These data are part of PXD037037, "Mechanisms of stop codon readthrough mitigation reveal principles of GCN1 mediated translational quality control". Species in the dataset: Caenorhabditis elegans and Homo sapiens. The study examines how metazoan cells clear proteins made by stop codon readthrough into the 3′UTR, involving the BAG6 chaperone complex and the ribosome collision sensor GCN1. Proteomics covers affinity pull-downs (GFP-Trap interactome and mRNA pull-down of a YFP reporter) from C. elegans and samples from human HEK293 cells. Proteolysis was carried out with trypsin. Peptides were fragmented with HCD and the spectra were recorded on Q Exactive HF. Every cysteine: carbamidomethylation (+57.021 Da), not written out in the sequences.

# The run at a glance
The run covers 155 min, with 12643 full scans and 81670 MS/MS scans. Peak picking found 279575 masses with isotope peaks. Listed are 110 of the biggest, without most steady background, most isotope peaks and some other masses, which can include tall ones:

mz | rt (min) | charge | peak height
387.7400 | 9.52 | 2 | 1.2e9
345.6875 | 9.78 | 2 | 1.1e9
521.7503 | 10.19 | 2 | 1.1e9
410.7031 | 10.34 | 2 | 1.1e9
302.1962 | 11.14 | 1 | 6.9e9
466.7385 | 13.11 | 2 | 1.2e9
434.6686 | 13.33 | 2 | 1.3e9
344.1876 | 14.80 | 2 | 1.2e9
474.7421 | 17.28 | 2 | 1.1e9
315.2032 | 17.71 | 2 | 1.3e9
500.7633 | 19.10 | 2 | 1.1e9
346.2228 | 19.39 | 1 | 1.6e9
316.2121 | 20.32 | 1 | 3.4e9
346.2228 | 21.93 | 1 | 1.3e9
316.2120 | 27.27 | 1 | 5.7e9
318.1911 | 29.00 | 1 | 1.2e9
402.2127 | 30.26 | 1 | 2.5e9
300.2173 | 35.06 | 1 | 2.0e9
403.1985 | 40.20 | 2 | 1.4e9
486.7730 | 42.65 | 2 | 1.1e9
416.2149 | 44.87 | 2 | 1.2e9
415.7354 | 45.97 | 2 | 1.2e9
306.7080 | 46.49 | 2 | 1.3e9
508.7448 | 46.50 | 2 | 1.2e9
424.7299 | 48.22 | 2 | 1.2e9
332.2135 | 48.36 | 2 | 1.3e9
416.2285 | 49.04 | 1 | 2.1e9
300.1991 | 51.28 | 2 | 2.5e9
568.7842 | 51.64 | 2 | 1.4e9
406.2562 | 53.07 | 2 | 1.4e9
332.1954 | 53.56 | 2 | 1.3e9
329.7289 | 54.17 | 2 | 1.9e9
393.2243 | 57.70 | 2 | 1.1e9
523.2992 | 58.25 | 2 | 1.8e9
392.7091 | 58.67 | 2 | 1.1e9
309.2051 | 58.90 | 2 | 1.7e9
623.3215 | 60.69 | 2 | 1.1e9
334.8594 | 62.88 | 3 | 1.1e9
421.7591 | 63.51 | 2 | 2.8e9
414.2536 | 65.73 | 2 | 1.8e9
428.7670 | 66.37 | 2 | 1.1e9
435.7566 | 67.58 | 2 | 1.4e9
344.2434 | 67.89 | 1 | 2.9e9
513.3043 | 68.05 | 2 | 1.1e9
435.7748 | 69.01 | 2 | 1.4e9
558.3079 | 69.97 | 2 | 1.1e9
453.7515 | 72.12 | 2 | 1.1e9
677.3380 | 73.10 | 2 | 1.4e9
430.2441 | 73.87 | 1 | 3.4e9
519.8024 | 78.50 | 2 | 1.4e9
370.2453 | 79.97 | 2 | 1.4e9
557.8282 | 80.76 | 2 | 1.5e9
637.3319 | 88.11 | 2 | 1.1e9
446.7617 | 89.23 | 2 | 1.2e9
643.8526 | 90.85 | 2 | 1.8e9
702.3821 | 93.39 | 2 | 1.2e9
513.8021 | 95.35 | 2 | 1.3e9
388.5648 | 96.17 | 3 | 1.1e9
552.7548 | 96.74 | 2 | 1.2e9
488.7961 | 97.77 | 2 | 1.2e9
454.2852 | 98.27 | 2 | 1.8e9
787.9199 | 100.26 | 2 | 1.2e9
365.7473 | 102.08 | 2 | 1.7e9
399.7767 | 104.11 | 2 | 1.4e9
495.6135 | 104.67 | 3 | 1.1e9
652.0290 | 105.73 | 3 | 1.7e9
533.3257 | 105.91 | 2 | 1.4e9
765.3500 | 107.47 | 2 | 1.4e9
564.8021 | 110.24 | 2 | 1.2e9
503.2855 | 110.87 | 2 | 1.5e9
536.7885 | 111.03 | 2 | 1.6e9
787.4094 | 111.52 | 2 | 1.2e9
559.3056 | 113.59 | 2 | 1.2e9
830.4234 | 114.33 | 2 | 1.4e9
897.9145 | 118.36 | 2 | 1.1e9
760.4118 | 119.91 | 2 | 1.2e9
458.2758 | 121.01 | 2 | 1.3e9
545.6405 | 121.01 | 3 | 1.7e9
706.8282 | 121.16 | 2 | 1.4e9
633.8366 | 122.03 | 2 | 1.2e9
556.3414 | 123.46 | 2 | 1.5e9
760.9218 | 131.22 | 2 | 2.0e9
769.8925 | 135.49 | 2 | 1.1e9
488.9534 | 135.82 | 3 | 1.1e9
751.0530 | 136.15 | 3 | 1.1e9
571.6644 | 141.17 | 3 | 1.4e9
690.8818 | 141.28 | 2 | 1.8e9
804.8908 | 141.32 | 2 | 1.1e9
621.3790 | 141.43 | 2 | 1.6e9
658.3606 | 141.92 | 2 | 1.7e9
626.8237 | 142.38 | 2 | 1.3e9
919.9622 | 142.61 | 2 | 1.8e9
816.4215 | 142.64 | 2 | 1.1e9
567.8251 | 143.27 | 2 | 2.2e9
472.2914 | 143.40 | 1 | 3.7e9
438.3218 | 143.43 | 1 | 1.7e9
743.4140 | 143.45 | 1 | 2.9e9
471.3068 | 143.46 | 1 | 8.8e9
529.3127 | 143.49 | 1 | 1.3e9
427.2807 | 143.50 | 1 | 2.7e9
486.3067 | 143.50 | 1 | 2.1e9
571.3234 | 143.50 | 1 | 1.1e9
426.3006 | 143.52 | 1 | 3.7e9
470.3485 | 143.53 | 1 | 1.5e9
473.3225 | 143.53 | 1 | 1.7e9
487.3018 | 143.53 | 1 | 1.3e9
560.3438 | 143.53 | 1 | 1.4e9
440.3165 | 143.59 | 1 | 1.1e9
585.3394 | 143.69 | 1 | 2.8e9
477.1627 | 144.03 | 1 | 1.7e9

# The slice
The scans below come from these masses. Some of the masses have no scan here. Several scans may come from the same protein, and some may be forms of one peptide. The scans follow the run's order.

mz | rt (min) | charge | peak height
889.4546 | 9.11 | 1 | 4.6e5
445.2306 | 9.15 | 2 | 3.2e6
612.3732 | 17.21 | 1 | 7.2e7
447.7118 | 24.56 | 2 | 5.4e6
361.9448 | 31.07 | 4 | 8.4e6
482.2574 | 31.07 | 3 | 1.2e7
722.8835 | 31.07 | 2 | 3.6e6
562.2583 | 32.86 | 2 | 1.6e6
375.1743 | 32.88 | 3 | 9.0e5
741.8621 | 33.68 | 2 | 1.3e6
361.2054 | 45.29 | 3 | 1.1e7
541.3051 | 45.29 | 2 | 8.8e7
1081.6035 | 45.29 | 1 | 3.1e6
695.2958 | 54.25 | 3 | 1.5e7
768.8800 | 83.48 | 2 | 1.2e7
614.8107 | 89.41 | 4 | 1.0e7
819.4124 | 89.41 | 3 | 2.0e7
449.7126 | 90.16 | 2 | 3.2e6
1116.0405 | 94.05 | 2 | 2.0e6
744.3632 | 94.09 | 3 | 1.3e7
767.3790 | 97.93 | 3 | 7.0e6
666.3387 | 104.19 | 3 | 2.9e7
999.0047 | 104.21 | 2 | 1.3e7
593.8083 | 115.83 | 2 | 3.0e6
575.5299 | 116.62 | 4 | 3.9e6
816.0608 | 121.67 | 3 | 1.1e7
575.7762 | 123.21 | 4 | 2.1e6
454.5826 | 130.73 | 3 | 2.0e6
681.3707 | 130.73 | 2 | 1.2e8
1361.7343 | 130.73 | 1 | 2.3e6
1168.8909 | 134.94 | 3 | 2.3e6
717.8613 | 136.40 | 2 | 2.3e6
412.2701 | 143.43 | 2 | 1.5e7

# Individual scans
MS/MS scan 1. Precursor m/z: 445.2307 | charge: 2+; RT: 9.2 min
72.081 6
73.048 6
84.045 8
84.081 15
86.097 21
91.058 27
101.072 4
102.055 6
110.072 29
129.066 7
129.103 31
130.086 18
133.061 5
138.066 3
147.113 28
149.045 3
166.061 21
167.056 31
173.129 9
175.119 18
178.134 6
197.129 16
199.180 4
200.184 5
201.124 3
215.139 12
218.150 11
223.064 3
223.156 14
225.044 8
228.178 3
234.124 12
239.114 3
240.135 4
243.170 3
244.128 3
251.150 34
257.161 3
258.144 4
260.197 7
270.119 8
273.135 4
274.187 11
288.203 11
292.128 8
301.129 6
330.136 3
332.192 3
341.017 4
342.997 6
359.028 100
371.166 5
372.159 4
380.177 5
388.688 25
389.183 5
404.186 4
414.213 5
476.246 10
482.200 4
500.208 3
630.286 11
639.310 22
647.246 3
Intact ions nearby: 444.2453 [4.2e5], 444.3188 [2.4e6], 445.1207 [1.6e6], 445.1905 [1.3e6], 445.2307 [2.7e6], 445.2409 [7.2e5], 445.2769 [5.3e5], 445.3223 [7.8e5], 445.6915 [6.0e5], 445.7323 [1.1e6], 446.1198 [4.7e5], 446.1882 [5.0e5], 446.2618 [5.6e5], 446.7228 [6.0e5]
Assignments: 84.05 imm. Q-17 | 84.08 imm. K-17 | 86.10 imm. L/I | 101.07 imm. Q | 110.07 imm. H | 129.10 y1-18 | 130.09 y1-17 | 147.11 y1 | 223.16 a2 | 251.15 b2 | 257.16 y2-18 | 258.14 y2-17 | 332.19 y3 | 380.18 y7-17(2+) | 388.69 y7(2+) | 414.21 b3 | 476.25 y5 | 639.31 y6
ID: LHYSGGQK (0.99)
From: Single-stranded DNA-binding protein, mitochondrial (mtss-1, P34496)

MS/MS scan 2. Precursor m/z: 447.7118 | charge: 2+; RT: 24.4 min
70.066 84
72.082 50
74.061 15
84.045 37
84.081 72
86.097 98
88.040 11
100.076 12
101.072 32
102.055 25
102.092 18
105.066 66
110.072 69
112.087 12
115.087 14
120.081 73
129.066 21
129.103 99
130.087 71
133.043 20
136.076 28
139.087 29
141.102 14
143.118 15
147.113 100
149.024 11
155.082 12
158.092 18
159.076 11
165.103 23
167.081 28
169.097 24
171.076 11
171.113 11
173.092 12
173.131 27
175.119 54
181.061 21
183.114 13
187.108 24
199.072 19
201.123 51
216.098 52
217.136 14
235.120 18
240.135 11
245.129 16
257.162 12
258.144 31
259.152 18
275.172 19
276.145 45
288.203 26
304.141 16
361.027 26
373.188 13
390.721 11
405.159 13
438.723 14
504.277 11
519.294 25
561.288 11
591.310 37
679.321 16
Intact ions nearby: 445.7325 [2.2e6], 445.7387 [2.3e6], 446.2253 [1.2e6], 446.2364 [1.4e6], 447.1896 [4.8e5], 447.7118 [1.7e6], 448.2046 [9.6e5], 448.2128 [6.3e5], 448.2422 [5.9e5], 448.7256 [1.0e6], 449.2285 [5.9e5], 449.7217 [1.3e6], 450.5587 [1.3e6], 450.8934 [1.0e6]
Assignments: 70.07 imm. P | 84.05 imm. Q-17 | 84.08 imm. K-17 | 101.07 imm. Q | 120.08 imm. F | 129.10 y1-18 | 130.09 y1-17 | 133.04 imm. C(cam) | 147.11 y1 | 199.07 b2-17 | 216.10 b2 | 257.16 y2-18 | 258.14 y2-17 | 275.17 y2 | 373.19 int(PFQ) | 405.16 int(CPF) | 519.29 y4 | 679.32 y5
ID: SQCPFQK (0.95)
From: Ribosome biogenesis protein BOP1 homolog (Y48B6A.1, Q9U2A9)

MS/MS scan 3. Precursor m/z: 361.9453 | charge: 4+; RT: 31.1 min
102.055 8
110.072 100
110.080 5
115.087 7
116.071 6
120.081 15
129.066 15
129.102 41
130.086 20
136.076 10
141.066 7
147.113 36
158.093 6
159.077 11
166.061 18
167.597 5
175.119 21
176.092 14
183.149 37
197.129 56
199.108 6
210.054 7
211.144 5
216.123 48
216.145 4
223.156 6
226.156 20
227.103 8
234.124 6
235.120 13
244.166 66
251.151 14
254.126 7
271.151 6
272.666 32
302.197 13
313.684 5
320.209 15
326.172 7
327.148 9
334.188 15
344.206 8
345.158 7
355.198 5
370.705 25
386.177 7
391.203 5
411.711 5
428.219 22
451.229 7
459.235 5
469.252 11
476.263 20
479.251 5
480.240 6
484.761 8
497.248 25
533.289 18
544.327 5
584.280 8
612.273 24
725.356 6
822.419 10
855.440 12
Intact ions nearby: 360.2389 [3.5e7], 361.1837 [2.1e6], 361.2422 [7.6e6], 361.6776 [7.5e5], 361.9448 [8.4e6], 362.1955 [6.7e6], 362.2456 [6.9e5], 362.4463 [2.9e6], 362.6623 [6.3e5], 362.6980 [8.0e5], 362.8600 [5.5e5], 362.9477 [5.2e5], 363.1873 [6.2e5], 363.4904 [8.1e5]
Assignments: 102.06 a1 | 110.07 imm. H | 129.10 y1-18 | 130.09 y1-17 | 147.11 y1 | 226.16 y2-18 | 244.17 y2 | 313.68 y5(2+) | 326.17 int(PID) | 355.20 y3-18 | 370.71 y6(2+) | 386.18 int(DNR) | 428.22 y7(2+) | 459.24 b4-18 | 479.25 b8-18(2+) | 484.76 y8(2+) | 497.25 int(NRPE) | 533.29 y9(2+) | 855.44 y7
ID: EIHPIDNRPEPK (0.99)
From: Ribosome biogenesis protein BOP1 homolog (Y48B6A.1, Q9U2A9)

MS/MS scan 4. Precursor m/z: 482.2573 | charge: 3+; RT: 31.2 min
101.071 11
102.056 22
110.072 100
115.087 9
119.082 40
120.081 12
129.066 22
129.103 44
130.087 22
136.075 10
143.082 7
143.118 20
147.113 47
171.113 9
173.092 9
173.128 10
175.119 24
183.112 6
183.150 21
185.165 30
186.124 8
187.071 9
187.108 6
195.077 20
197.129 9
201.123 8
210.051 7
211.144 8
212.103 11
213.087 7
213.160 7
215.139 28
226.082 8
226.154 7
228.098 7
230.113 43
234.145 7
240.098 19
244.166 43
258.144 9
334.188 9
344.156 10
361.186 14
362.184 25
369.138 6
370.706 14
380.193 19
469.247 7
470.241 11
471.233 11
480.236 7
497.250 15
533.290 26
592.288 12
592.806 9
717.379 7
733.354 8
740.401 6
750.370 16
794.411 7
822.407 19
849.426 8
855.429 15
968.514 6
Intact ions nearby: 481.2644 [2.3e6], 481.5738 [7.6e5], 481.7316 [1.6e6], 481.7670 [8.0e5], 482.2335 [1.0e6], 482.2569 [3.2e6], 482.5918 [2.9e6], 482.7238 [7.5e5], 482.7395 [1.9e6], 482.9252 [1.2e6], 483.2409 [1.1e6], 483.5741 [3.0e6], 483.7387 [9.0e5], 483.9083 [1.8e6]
Same neutral mass as scan 3, in a different charge state and at about the same time. Shared peaks include scan 3's y1, y2, y6(2+), y7 and y9(2+).
Assignments: 102.06 a1 | 110.07 imm. H | 129.10 y1-18 | 130.09 y1-17 | 147.11 y1 | 187.11 y3(2+) | 215.14 a2 | 226.15 y2-18 | 244.17 y2 | 362.18 b3-18 | 370.71 y6(2+) | 380.19 b3 | 497.25 int(NRPE) | 533.29 y9(2+) | 740.40 y6 | 855.43 y7 | 968.51 y8
ID: EIHPIDNRPEPK (0.99)
From: Ribosome biogenesis protein BOP1 homolog (Y48B6A.1, Q9U2A9)

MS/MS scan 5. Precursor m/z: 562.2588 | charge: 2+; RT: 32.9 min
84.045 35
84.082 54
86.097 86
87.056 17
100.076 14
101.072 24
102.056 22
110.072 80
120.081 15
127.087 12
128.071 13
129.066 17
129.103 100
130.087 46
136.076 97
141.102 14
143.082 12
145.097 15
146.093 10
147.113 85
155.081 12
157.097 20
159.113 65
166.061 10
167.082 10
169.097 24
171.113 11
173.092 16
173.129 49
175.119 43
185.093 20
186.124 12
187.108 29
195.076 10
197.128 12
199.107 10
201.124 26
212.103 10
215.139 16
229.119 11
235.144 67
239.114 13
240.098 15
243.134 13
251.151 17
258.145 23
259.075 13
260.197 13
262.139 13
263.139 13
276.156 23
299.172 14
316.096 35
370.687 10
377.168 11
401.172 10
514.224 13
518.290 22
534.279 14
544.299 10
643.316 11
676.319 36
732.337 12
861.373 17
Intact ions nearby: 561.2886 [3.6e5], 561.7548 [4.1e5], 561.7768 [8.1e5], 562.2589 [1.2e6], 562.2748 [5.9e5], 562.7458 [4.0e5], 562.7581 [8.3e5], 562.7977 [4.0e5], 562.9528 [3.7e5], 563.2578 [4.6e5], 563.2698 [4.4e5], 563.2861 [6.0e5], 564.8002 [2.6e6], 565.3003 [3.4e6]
Assignments: 84.05 imm. E-18 | 84.08 imm. K-17 | 102.06 imm. E | 110.07 imm. H | 120.08 imm. F | 129.10 y1-18 | 130.09 y1-17 | 136.08 imm. Y | 147.11 y1 | 235.14 a2 | 262.14 y2 | 263.14 b2 | 377.17 y3 | 514.22 y4 | 732.34 y6 | 861.37 y7
ID: YVEFAHDDK (0.99)
From: Protein cab-1 (cab-1, Q93249)

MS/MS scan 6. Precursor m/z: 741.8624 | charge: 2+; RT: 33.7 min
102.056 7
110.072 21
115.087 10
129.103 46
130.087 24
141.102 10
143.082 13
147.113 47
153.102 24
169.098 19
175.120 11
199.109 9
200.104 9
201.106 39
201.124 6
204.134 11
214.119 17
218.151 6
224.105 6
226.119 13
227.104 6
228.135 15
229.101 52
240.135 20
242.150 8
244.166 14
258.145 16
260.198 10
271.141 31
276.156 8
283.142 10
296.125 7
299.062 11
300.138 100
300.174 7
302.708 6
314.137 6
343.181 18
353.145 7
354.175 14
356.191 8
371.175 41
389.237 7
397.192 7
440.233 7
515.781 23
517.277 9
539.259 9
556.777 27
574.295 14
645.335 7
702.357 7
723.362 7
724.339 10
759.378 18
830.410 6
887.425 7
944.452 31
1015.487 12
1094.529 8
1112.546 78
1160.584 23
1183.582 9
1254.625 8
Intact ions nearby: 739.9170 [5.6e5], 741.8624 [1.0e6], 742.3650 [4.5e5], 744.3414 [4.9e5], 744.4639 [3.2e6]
Assignments: 115.09 int(AA-28) | 129.10 y1-18 | 130.09 y1-17 | 141.10 int(AP-28) | 143.08 int(AA) | 147.11 y1 | 169.10 int(AP) | 201.11 a2 | 204.13 y2 | 226.12 int(PAG) | 229.10 b2 | 240.14 int(AAP) | 258.15 y3-17 | 283.14 int(PAGG) | 300.14 b3 | 343.18 a4 | 354.18 int(PAGGA) | 371.18 b4 | 517.28 y7 | 539.26 b6 | 556.78 y16(2+) | 574.30 y8 | 645.34 y9 | 702.36 y10 | 724.34 b9 | 759.38 y11 | 830.41 y12 | 887.43 y13 | 944.45 y14 | 1015.49 y15 | 1112.55 y16 | 1183.58 y17 | 1254.63 y18
ID: PMAAPAGGAGGAGGAGGAGK (0.99)
From: Uncharacterized protein (CELE_Y53F4A.2, Q9NAC9)

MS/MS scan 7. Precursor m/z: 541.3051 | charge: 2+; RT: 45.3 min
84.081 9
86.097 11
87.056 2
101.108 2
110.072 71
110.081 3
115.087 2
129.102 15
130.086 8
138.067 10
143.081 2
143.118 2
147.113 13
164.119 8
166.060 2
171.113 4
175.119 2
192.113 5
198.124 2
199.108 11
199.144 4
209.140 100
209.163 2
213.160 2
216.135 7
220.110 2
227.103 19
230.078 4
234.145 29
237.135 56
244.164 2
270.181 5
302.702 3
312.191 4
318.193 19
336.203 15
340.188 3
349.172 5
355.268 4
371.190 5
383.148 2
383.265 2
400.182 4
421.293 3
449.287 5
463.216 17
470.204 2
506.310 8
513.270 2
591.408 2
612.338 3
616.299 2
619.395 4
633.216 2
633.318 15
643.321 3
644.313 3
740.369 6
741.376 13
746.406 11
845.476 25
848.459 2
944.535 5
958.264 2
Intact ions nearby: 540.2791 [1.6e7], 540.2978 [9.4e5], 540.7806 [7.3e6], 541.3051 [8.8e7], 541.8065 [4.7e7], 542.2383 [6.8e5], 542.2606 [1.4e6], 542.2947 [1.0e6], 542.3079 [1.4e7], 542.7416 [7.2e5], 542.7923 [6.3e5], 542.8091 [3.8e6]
Assignments: 84.08 imm. K-17 | 86.10 imm. L/I | 87.06 imm. N | 101.11 imm. K | 110.07 imm. H | 129.10 y1-18 | 130.09 y1-17 | 143.12 int(LG-28) | 147.11 y1 | 171.11 int(LG) | 199.14 int(VV) | 209.14 a2 | 213.16 int(VL) | 216.14 y2-18 | 230.08 int(ND) | 234.15 y2 | 237.14 b2 | 270.18 int(VLG) | 318.19 b3-18 | 336.20 b3 | 349.17 y3 | 383.27 int(VLGI) | 400.18 int(GIND) | 421.29 a4 | 449.29 b4 | 463.22 y4 | 506.31 b5 | 616.30 y6-17 | 619.40 b6 | 633.32 y6 | 746.41 y7 | 845.48 y8 | 848.46 b8 | 944.54 y9
ID: HVVLGINDSK (0.99)
From: Nucleolar protein 56 (nol-56, Q21276)

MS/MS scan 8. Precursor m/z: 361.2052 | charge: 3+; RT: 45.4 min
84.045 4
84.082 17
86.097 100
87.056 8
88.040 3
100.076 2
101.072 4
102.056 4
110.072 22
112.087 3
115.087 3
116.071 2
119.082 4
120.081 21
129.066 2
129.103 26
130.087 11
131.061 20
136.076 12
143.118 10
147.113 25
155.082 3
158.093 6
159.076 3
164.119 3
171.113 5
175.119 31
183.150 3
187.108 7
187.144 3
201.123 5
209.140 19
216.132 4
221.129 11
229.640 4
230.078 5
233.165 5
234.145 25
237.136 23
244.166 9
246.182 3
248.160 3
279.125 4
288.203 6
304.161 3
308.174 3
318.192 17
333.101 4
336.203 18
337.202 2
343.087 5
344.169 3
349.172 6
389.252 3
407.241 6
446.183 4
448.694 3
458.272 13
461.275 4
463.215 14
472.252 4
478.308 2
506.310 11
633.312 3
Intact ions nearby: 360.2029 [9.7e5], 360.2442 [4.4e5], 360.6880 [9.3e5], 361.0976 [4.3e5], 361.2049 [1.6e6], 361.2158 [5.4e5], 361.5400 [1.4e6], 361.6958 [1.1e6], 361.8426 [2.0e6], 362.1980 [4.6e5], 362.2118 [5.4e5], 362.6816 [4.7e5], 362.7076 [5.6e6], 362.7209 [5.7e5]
The same neutral mass as scan 7, at another charge and at about the same time. Recurring here: scan 7's b2, b3, b5, y1, y2, y3 and y4.
Assignments: 84.08 imm. K-17 | 86.10 imm. L/I | 87.06 imm. N | 88.04 imm. D | 110.07 imm. H | 129.10 y1-18 | 130.09 y1-17 | 143.12 int(LG-28) | 147.11 y1 | 171.11 int(LG) | 209.14 a2 | 216.13 y2-18 | 230.08 int(ND) | 234.15 y2 | 237.14 b2 | 318.19 b3-18 | 336.20 b3 | 349.17 y3 | 463.22 y4 | 506.31 b5
ID: HVVLGINDSK (0.99)
From: Nucleolar protein 56 (nol-56, Q21276)

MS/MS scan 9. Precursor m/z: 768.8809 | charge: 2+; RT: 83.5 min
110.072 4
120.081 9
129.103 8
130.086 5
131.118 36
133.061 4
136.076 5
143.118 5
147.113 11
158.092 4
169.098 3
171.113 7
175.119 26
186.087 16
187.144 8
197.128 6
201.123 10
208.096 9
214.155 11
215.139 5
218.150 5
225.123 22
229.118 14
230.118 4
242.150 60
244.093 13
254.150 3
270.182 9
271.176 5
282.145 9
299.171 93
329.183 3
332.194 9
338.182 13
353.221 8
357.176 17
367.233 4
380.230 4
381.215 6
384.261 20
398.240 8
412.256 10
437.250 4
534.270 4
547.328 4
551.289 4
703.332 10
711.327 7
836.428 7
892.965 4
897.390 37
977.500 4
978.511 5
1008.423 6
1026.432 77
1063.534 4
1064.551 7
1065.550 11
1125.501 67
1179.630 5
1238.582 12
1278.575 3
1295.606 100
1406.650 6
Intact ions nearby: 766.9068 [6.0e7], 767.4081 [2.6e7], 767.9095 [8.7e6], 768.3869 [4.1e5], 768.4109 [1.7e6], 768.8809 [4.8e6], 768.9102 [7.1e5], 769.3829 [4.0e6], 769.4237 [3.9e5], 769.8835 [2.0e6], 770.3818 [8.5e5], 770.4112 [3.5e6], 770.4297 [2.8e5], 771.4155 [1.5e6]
Assignments: 136.08 imm. Y | 143.12 int(GL-28) | 158.09 y1-17 | 171.11 int(GL) | 175.12 y1 | 186.09 int(QG) | 201.12 int(VE-28) | 214.16 a2 | 225.12 b2-17 | 229.12 int(VE) | 242.15 b2 | 270.18 int(GLV) | 271.18 a3 | 282.15 b3-17 | 299.17 b3 | 338.18 y2 | 384.26 a4 | 398.24 int(QGLV) | 412.26 b4 | 437.25 y3 | 534.27 y4-17 | 551.29 y4 | 703.33 y12-18(2+) | 711.33 y5 | 897.39 y7 | 1008.42 y8-18 | 1026.43 y8 | 1125.50 y9 | 1238.58 y10 | 1278.58 y11-17 | 1295.61 y11 | 1406.65 y12-17
ID: IQGLVEEGCNVYR (0.99)
From: cathepsin X (cpz-2, P92005)

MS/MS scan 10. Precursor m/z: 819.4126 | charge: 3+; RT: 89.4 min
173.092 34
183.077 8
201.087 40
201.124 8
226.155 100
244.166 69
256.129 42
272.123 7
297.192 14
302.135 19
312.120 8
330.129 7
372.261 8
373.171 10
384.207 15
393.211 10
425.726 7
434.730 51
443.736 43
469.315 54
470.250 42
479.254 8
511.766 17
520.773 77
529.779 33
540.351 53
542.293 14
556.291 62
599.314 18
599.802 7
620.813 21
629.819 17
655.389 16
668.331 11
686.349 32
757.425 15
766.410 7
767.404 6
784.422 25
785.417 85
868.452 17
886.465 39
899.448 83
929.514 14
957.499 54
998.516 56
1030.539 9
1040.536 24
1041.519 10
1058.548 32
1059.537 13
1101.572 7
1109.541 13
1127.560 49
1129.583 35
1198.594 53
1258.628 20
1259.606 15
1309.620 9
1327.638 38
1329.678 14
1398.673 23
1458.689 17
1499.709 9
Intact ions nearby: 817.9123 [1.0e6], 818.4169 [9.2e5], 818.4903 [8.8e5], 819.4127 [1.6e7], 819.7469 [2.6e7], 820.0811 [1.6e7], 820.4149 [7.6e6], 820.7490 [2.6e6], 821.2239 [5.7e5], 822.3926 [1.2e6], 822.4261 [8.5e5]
Assignments: 173.09 int(TA) | 183.08 int(AE-18) | 201.09 int(AE) | 201.12 int(VT) | 226.16 y2-18 | 244.17 y2 | 272.12 int(AEA) | 297.19 int(APK) | 302.14 int(TAE) | 312.12 int(AEE-18) | 330.13 int(AEE) | 372.26 y3 | 373.17 int(ATAE) | 384.21 b7-18(2+) | 393.21 b7(2+) | 434.73 b8-18(2+) | 443.74 b8(2+) | 469.32 y4 | 470.25 b9-18(2+) | 479.25 b9(2+) | 520.77 b10-18(2+) | 529.78 b10(2+) | 540.35 y5 | 556.29 b11-18(2+) | 599.31 b5 | 599.80 y11(2+) | 620.81 b12-18(2+) | 629.82 b12(2+) | 668.33 b6-18 | 686.35 b6 | 757.43 a7 | 766.41 y7-18 | 767.40 b7-18 | 784.42 y7 | 785.42 b7 | 868.45 b8-18 | 886.47 b8 | 899.45 y8 | 957.50 b9 | 998.52 y9 | 1040.54 b10-18 | 1041.52 b10-17 | 1058.55 b10 | 1109.54 y10-18 | 1127.56 y10 | 1129.58 b11 | 1198.59 y11 | 1258.63 b12 | 1309.62 y12-18 | 1327.64 y12 | 1329.68 b13 | 1398.67 y13
ID: RLAEESVTATAEAEVDEDAPKPK (0.99)
From: Nucleolar protein 56 (nol-56, Q21276)

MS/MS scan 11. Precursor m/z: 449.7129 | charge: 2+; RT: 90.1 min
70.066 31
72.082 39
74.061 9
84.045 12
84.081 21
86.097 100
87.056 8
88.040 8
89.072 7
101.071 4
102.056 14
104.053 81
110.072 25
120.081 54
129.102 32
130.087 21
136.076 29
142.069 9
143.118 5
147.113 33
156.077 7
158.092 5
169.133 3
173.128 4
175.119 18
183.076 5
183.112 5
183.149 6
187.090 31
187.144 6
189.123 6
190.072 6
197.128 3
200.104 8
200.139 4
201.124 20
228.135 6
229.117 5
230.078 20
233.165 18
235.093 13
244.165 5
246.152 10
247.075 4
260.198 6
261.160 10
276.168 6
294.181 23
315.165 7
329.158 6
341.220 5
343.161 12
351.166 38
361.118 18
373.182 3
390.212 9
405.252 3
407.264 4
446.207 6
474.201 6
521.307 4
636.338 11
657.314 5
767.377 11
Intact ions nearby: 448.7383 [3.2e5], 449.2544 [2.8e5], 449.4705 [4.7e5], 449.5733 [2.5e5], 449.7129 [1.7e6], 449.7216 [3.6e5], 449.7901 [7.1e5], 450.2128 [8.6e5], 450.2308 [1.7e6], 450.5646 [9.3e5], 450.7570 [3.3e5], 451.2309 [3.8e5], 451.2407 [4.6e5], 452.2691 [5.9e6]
Assignments: 84.08 imm. K-17 | 86.10 imm. L/I | 87.06 imm. N | 88.04 imm. D | 104.05 imm. M | 120.08 imm. F | 129.10 y1-18 | 130.09 y1-17 | 147.11 y1 | 235.09 a2 | 261.16 y4(2+) | 294.18 y2 | 343.16 int(DNL) | 361.12 int(MDN) | 407.26 y3 | 474.20 int(MDNL) | 521.31 y4 | 636.34 y5 | 767.38 y6
ID: MMDNLFK (0.95)
From: Retrotransposon-like protein 1 (retr-1, P34431)

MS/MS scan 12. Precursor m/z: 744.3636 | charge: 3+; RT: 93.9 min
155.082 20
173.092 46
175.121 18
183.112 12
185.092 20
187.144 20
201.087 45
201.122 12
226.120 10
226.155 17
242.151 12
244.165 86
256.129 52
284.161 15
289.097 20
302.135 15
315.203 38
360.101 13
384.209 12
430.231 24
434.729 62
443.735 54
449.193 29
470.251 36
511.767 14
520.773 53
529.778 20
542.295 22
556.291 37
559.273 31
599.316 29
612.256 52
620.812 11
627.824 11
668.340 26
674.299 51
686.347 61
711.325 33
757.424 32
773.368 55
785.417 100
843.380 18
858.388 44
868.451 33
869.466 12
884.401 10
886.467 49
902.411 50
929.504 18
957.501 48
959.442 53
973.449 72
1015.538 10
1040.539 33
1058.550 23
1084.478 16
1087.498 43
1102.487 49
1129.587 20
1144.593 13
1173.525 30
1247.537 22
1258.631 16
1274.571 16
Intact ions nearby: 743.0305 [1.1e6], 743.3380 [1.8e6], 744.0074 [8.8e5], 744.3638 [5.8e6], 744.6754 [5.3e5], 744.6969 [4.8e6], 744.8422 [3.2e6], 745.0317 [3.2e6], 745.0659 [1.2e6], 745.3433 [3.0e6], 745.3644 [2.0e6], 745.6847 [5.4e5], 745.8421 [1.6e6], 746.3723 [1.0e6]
Relative to scan 10, this peptide measures about 225.15 Da lighter. Shared peaks include that scan's b8, b8(2+), b9, b10, b10(2+), b11, b12 and y2. Shifted by that mass: that scan's y5 to 315.20 (y3 here), y7 to 559.27 (y5 here), y8 to 674.30 (y6 here), y9 to 773.37 (y7 here), y10 to 902.41 (y8 here).
Assignments: 155.08 int(TA-18) | 173.09 int(TA) | 183.11 int(VT-18) | 201.09 int(AE) | 201.12 int(VT) | 226.16 y2-18 | 244.17 y2 | 302.14 int(TAE) | 315.20 y3 | 384.21 b7-18(2+) | 430.23 y4 | 434.73 b8-18(2+) | 443.74 b8(2+) | 470.25 b9-18(2+) | 520.77 b10-18(2+) | 529.78 b10(2+) | 556.29 b11-18(2+) | 559.27 y5 | 599.32 b5 | 620.81 b12-18(2+) | 668.34 b6-18 | 674.30 y6 | 686.35 b6 | 757.42 a7 | 773.37 y7 | 785.42 b7 | 868.45 b8-18 | 884.40 y8-18 | 886.47 b8 | 902.41 y8 | 929.50 a9 | 957.50 b9 | 973.45 y9 | 1040.54 b10-18 | 1058.55 b10 | 1084.48 y10-18 | 1102.49 y10 | 1129.59 b11 | 1173.53 y11 | 1258.63 b12 | 1274.57 y12
ID: RLAEESVTATAEAEVDEDAPK (0.99)
From: Nucleolar protein 56 (nol-56, Q21276)

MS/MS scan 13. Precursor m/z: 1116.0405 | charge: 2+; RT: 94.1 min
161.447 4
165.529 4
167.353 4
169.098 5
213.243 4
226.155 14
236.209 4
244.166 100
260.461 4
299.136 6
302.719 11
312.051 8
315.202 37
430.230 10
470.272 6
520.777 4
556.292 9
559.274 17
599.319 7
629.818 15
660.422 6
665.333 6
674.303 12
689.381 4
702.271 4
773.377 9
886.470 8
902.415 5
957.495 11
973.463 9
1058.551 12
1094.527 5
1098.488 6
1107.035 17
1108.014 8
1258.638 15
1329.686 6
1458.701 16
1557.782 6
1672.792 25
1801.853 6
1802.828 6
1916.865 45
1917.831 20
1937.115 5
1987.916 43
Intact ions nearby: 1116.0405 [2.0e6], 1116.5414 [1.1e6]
Same neutral mass as scan 12, at another charge and at about the same time. Shared peaks include that scan's y2, y3, y4, y5, y6, y7, y8 and y9.
Assignments: 169.10 int(AP) | 226.16 y2-18 | 244.17 y2 | 315.20 y3 | 430.23 y4 | 470.27 b4 | 520.78 b10-18(2+) | 556.29 b11-18(2+) | 559.27 y5 | 599.32 b5 | 629.82 b12(2+) | 665.33 b13(2+) | 674.30 y6 | 773.38 y7 | 886.47 b8 | 902.42 y8 | 957.50 b9 | 973.46 y9 | 1058.55 b10 | 1107.04 prec-18(2+) | 1258.64 b12 | 1329.69 b13 | 1458.70 b14 | 1557.78 b15 | 1672.79 b16 | 1801.85 b17 | 1916.87 b18 | 1987.92 b19
ID: RLAEESVTATAEAEVDEDAPK (0.99)
From: Nucleolar protein 56 (nol-56, Q21276)

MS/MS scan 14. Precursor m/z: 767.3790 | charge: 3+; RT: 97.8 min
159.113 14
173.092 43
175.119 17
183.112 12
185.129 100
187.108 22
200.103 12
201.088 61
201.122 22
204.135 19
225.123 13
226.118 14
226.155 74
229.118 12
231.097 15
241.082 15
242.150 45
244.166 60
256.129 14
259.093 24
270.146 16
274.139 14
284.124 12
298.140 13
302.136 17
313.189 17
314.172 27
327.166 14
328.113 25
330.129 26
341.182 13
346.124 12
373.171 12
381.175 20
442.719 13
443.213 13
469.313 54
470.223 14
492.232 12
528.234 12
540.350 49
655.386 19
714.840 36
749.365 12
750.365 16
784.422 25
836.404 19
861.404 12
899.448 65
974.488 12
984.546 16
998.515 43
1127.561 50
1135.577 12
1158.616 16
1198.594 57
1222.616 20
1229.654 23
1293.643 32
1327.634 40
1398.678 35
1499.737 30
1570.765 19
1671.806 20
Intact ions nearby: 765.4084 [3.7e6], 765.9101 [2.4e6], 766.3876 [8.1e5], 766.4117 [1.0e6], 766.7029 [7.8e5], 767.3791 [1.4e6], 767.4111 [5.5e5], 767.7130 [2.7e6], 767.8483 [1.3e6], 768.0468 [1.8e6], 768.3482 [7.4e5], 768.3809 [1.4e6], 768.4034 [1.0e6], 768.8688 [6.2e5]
Compared with scan 10, the neutral mass is about 156.10 Da lighter. Recurring here: that scan's y5, y7, y8, y9, y10, y11, y12 and y13. Shifted by that mass: that scan's b5 to 443.21 (b4 here).
Assignments: 159.11 int(SV-28) | 173.09 int(TA) | 183.11 int(VT-18) | 185.13 b2 | 187.11 int(SV) | 201.09 int(AE) | 201.12 int(VT) | 226.16 y2-18 | 229.12 int(EV) | 231.10 int(EE-28) | 241.08 int(EE-18) | 244.17 y2 | 256.13 int(TAT-18) | 259.09 int(EE) | 274.14 int(TAT) | 284.12 int(DAP) | 302.14 int(TAE) | 314.17 b3 | 328.11 int(EES-18) | 330.13 int(AEE) | 346.12 int(EES) | 373.17 int(ATAE) | 443.21 b4 | 469.31 y4 | 540.35 y5 | 750.37 y14(2+) | 784.42 y7 | 836.40 y16(2+) | 899.45 y8 | 998.52 y9 | 1127.56 y10 | 1198.59 y11 | 1327.63 y12 | 1398.68 y13 | 1499.74 y14 | 1570.77 y15 | 1671.81 y16
ID: LAEESVTATAEAEVDEDAPKPK (0.99)
From: Nucleolar protein 56 (nol-56, Q21276)

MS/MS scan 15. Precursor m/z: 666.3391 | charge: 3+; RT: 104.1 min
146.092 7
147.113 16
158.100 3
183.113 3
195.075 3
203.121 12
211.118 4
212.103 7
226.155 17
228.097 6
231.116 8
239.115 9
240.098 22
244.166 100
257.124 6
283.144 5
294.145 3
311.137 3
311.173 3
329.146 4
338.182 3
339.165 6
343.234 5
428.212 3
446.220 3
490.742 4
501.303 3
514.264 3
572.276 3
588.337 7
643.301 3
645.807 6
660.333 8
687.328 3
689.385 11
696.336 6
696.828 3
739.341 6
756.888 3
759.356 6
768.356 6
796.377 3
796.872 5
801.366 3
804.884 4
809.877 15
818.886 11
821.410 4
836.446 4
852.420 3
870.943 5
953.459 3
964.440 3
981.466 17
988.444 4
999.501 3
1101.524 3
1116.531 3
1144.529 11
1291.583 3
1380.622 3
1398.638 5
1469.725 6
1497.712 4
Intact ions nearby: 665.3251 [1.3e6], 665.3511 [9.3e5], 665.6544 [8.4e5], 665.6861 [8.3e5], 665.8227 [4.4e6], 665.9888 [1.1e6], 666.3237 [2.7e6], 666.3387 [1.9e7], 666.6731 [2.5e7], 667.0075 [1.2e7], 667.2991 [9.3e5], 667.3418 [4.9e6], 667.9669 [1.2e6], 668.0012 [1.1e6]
Assignments: 147.11 y1 | 226.16 y2-18 | 239.12 b2-18 | 240.10 b2-17 | 244.17 y2 | 257.12 b2 | 283.14 int(YF-28) | 311.14 int(YF) | 338.18 b3-18 | 339.17 b3-17 | 343.23 y3 | 490.74 b8-18(2+) | 501.30 y5 | 514.26 int(EDRL) | 572.28 b9-18(2+) | 588.34 y6 | 645.81 b10-18(2+) | 660.33 prec-18(3+) | 689.39 y7 | 696.34 b11-18(2+) | 696.83 b11-17(2+) | 739.34 b6-17 | 756.89 y13(2+) | 768.36 b13-18(2+) | 818.89 b14-18(2+) | 821.41 y14(2+) | 836.45 y8 | 852.42 b7-17 | 870.94 y15(2+) | 981.47 b8-17 | 1144.53 b9-17 | 1291.58 b10-17
ID: QQVEDRLEYFTSGTVPK (0.99)
From: Nucleolar protein 56 (nol-56, Q21276)

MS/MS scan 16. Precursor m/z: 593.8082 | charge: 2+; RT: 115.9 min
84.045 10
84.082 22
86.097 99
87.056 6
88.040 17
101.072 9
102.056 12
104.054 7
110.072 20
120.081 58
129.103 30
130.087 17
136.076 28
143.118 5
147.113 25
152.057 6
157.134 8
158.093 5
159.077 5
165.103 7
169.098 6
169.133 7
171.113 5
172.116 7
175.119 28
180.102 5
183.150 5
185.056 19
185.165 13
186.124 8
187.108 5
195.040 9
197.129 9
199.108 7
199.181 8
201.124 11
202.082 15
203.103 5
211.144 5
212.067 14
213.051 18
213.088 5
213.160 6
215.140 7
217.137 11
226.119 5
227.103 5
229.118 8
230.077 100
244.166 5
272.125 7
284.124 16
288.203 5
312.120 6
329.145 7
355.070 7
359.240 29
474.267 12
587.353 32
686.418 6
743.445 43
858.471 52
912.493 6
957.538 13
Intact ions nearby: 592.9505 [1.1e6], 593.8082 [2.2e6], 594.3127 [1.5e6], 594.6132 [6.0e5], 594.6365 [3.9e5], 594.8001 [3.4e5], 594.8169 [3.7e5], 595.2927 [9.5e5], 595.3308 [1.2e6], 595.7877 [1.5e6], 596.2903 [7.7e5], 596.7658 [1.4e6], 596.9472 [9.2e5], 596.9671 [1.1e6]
Assignments: 86.10 imm. L/I | 87.06 imm. N | 88.04 a1 | 158.09 y1-17 | 175.12 y1 | 185.17 int(VL-28) | 201.12 int(LD-28) | 202.08 a2 | 212.07 b2-18 | 213.05 b2-17 | 213.16 int(VL) | 229.12 int(LD) | 230.08 b2 | 272.13 int(VDG) | 288.20 y2 | 312.12 b3-17 | 329.15 b3 | 359.24 y3 | 474.27 y4 | 587.35 y5 | 686.42 y6 | 743.45 y7 | 858.47 y8 | 957.54 y9
ID: DNVDGVLDAIR (0.99)
From: Pre-rRNA-processing protein TSR1 homolog (tag-151, Q19329)

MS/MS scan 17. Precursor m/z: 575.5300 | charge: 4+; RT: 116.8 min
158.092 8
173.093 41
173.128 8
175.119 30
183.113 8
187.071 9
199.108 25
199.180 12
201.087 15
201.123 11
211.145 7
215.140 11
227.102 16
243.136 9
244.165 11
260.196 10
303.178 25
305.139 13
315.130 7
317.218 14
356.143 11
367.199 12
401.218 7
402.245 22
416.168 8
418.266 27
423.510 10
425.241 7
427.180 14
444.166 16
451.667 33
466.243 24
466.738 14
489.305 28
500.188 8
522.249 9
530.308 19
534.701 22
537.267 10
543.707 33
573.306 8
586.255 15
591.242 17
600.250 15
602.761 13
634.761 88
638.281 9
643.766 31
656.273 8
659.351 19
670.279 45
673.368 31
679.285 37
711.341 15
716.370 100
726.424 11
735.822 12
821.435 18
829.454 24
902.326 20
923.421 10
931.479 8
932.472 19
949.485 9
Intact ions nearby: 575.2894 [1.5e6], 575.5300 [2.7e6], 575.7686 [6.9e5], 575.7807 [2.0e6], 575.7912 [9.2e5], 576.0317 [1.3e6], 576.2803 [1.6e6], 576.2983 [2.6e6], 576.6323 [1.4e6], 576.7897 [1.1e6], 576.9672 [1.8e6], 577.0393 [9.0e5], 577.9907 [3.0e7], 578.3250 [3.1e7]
Assignments: 158.09 y1-17 | 173.13 int(SL-28) | 175.12 y1 | 183.11 int(SL-18) | 187.07 int(GE) | 201.09 b3-18(2+) | 201.12 int(SL) | 303.18 y3 | 315.13 int(GEQ) | 402.25 y4 | 451.67 b7(2+) | 500.19 b8(2+) | 530.31 y5 | 534.70 b9-18(2+) | 543.71 b9(2+) | 591.24 b10-18(2+) | 600.25 b10(2+) | 634.76 b11-18(2+) | 643.77 b11(2+) | 659.35 y6 | 670.28 b12-18(2+) | 679.29 b12(2+) | 716.37 y7 | 735.82 b13(2+) | 829.45 y8 | 902.33 b7
ID: DRM(+15.99)DHCAPSLSALIGEQVGAR (0.99)
From: Nucleolar protein 56 (nol-56, Q21276)

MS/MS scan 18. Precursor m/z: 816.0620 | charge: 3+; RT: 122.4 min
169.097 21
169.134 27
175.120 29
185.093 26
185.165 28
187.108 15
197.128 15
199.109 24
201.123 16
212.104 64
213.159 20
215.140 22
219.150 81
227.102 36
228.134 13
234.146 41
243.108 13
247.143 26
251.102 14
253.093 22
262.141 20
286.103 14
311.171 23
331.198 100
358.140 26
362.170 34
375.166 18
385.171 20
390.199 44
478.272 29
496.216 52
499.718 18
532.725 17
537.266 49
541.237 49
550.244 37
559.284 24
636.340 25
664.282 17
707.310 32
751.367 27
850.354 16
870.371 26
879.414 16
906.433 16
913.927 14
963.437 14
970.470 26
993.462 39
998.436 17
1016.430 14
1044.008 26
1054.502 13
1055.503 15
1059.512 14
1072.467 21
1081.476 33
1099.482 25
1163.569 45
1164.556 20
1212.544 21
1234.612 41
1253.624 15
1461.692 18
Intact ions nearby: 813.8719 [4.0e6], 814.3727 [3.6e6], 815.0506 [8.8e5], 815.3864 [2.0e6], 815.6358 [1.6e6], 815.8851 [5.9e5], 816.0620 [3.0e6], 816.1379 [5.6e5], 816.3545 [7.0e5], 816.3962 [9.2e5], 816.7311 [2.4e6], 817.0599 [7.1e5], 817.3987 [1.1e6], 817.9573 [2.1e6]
Assignments: 262.14 y2 | 362.17 int(DVF) | 375.17 int(PNY) | 390.20 y4 | 496.22 b5 | 499.72 b9(2+) | 537.27 y5 | 541.24 b10-18(2+) | 550.24 b10(2+) | 636.34 y6 | 707.31 b7 | 751.37 y7 | 870.37 b8 | 879.41 y8 | 993.46 y9 | 998.44 b9 | 1081.48 b10-18 | 1099.48 b10 | 1163.57 y11 | 1212.54 b11 | 1234.61 y12
ID: AATHDPNYQTLAGLNQDVFGADK (0.99)
From: Dauer Up-Regulated (CELE_F27C1.3, P91282)

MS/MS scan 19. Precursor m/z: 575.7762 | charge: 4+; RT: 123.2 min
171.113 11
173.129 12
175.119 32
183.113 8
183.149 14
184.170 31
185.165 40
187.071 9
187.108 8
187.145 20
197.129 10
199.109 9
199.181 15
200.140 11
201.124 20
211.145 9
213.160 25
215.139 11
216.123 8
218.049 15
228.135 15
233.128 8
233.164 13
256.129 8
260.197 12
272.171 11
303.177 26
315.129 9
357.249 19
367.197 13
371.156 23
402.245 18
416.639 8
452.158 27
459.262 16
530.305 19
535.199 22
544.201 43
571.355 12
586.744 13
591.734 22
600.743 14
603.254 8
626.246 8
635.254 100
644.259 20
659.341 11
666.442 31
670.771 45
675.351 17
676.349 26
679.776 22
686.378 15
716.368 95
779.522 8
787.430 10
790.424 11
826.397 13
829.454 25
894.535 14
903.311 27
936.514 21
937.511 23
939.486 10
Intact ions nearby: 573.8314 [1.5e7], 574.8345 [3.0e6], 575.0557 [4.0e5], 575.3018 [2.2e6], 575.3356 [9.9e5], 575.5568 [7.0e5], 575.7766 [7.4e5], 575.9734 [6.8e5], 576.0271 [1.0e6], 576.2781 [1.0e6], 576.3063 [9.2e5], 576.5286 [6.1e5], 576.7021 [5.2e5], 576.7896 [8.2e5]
Assignments: -
ID: unassigned

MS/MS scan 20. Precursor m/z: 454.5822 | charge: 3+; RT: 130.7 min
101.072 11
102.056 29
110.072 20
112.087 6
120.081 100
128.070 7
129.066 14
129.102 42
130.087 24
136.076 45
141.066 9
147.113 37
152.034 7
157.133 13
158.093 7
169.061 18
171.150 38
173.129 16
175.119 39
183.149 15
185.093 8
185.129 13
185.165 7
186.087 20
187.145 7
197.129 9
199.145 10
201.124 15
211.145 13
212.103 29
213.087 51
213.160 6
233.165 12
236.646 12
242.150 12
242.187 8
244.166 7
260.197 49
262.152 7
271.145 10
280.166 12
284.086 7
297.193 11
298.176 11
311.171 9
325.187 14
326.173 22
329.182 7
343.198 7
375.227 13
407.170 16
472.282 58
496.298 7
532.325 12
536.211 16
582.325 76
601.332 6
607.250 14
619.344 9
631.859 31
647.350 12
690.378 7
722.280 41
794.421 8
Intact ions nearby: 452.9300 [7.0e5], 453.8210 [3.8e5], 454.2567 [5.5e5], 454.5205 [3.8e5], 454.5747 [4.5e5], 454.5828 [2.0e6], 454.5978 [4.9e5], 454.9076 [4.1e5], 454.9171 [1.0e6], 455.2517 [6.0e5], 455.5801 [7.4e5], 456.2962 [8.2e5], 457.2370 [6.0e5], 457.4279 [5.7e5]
Assignments: 102.06 imm. E | 120.08 imm. F | 129.10 y1-18 | 130.09 y1-17 | 147.11 y1 | 157.13 a2 | 185.13 b2 | 236.65 y4(2+) | 242.15 b3 | 242.19 y2-18 | 260.20 y2 | 311.17 b4-18 | 326.17 int(PDL) | 329.18 b4 | 375.23 y3 | 472.28 y4 | 601.33 y5-18 | 619.34 y5 | 690.38 y6
ID: LAGSLTEAFPDLK (0.99)
From: Nucleolar protein 56 (nol-56, Q21276)

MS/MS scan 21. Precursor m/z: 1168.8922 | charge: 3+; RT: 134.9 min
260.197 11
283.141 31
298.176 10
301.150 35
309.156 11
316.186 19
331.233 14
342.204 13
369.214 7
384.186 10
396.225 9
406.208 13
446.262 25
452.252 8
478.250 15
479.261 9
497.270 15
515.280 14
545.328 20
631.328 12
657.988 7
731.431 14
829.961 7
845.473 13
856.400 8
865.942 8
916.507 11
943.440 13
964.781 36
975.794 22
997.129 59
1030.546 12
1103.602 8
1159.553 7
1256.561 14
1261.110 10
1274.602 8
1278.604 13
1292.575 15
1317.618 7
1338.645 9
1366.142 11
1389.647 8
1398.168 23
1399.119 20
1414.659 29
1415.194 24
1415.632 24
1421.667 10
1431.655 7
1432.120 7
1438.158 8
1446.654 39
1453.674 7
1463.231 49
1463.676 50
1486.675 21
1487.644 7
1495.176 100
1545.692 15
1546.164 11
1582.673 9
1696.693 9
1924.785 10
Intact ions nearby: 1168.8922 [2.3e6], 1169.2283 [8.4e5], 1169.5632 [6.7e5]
Assignments: 283.14 b3-18 | 298.18 int(TLT-18) | 301.15 b3 | 309.16 int(PPN) | 316.19 int(TLT) | 396.23 b4-18 | 406.21 int(PPPN) | 478.25 y4 | 497.27 b5-18 | 515.28 b5 | 856.40 y14(2+) | 1292.58 y21(2+) | 1338.65 y11 | 1389.65 y23-17(2+) | 1414.66 y24-64(2+) | 1438.16 y24-17(2+) | 1446.65 y24(2+) | 1453.67 y12 | 1486.68 y25-17(2+) | 1495.18 y25(2+) | 1545.69 y26(2+)
ID: AQTLTPPPNPQQQLYDEEDLLRESM(+15.99)DTTEK selected as M+1 (0.90)
From: Retrotransposon-like protein 1 (retr-1, P34431)

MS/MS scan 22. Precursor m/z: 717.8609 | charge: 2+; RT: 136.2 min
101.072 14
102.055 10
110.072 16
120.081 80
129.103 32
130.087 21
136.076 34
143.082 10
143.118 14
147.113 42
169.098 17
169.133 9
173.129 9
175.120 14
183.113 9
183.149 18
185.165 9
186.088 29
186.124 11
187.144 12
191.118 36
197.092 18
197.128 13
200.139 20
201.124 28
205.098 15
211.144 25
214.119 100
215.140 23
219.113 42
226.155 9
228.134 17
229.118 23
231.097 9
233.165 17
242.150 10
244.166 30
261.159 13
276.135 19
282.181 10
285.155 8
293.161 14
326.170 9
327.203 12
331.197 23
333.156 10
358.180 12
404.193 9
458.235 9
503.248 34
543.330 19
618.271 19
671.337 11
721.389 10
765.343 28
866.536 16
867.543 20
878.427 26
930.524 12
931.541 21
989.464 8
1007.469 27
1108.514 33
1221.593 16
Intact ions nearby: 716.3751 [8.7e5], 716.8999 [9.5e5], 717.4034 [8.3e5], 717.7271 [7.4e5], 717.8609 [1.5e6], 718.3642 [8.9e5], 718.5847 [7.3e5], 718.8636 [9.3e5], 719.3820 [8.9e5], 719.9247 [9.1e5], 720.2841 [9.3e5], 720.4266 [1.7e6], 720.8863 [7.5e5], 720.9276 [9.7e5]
Assignments: 102.06 imm. E | 120.08 imm. F | 129.10 y1-18 | 130.09 y1-17 | 147.11 y1 | 186.12 a2 | 187.14 int(LT-28) | 197.09 b2-17 | 197.13 int(LT-18) | 200.14 int(NL-28) | 214.12 b2 | 215.14 int(LT) | 226.16 y2-18 | 228.13 int(NL) | 231.10 int(TE) | 233.17 int(LF-28) | 244.17 y2 | 261.16 int(LF) | 327.20 b3 | 331.20 y3 | 503.25 y5 | 618.27 y6 | 765.34 y7 | 878.43 y8 | 989.46 y9-18 | 1007.47 y9 | 1108.51 y10 | 1221.59 y11
ID: VNLTELFDGDSPK (0.99)
From: tRNA (32-2'-O)-methyltransferase regulator THADA (CELE_Y92H12A.5, W6RTG0)

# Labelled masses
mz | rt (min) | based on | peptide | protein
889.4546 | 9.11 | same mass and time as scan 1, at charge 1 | LHYSGGQK | mtss-1
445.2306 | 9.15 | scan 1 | LHYSGGQK | mtss-1
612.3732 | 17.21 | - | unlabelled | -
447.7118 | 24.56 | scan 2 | SQCPFQK | Y48B6A.1
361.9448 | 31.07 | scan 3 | EIHPIDNRPEPK | Y48B6A.1
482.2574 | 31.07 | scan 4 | EIHPIDNRPEPK | Y48B6A.1
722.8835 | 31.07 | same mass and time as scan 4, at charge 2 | EIHPIDNRPEPK | Y48B6A.1
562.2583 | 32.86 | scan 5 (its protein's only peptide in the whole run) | YVEFAHDDK | cab-1 (rests on one peptide)
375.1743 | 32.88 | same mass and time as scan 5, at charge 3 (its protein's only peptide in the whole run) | YVEFAHDDK | cab-1 (rests on one peptide)
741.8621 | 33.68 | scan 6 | PMAAPAGGAGGAGGAGGAGK | Uncharacterized protein (Q9NAC9)
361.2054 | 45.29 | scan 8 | HVVLGINDSK | nol-56
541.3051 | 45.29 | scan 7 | HVVLGINDSK | nol-56
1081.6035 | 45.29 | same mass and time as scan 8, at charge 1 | HVVLGINDSK | nol-56
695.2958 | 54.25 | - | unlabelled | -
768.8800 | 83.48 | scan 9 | IQGLVEEGCNVYR | cpz-2
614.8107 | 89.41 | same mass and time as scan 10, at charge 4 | RLAEESVTATAEAEVDEDAPKPK | nol-56
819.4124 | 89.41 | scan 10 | RLAEESVTATAEAEVDEDAPKPK | nol-56
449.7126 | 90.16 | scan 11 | MMDNLFK | retr-1
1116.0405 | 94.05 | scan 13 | RLAEESVTATAEAEVDEDAPK | nol-56
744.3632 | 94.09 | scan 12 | RLAEESVTATAEAEVDEDAPK | nol-56
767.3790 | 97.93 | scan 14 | LAEESVTATAEAEVDEDAPKPK | nol-56
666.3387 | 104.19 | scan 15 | QQVEDRLEYFTSGTVPK | nol-56
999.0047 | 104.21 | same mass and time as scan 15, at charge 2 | QQVEDRLEYFTSGTVPK | nol-56
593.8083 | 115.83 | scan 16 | DNVDGVLDAIR | tag-151
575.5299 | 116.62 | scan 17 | DRM(+15.99)DHCAPSLSALIGEQVGAR | nol-56
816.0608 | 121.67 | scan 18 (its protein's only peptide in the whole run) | AATHDPNYQTLAGLNQDVFGADK | Dauer Up-Regulated (P91282) (rests on one peptide)
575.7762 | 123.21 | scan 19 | unlabelled | -
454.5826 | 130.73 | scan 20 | LAGSLTEAFPDLK | nol-56
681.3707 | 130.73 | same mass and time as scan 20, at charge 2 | LAGSLTEAFPDLK | nol-56
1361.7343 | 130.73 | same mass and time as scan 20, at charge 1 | LAGSLTEAFPDLK | nol-56
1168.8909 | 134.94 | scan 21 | AQTLTPPPNPQQQLYDEEDLLRESM(+15.99)DTTEK selected as M+1 | retr-1
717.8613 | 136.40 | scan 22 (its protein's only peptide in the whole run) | VNLTELFDGDSPK | tRNA (32-2'-O)-methyltransferase regulator THADA (W6RTG0) (rests on one peptide)
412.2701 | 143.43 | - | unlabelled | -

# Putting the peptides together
- Scans 2, 3 and 4: 2 peptides of Ribosome biogenesis protein BOP1 homolog (Y48B6A.1, Q9U2A9). These scans cover residues 158-169 and 497-503 of its 674 residues.
- Scans 7, 8, 10, 12, 13, 14, 15, 17 and 20: 7 peptides of Nucleolar protein 56 (nol-56, Q21276). These scans cover residues 92-114, 293-313, 405-421 and 454-476 of its 486 residues.
- Scans 11 and 21: 2 peptides of Retrotransposon-like protein 1 (retr-1, P34431). These scans cover residues 16-45 and 258-264 of its 517 residues.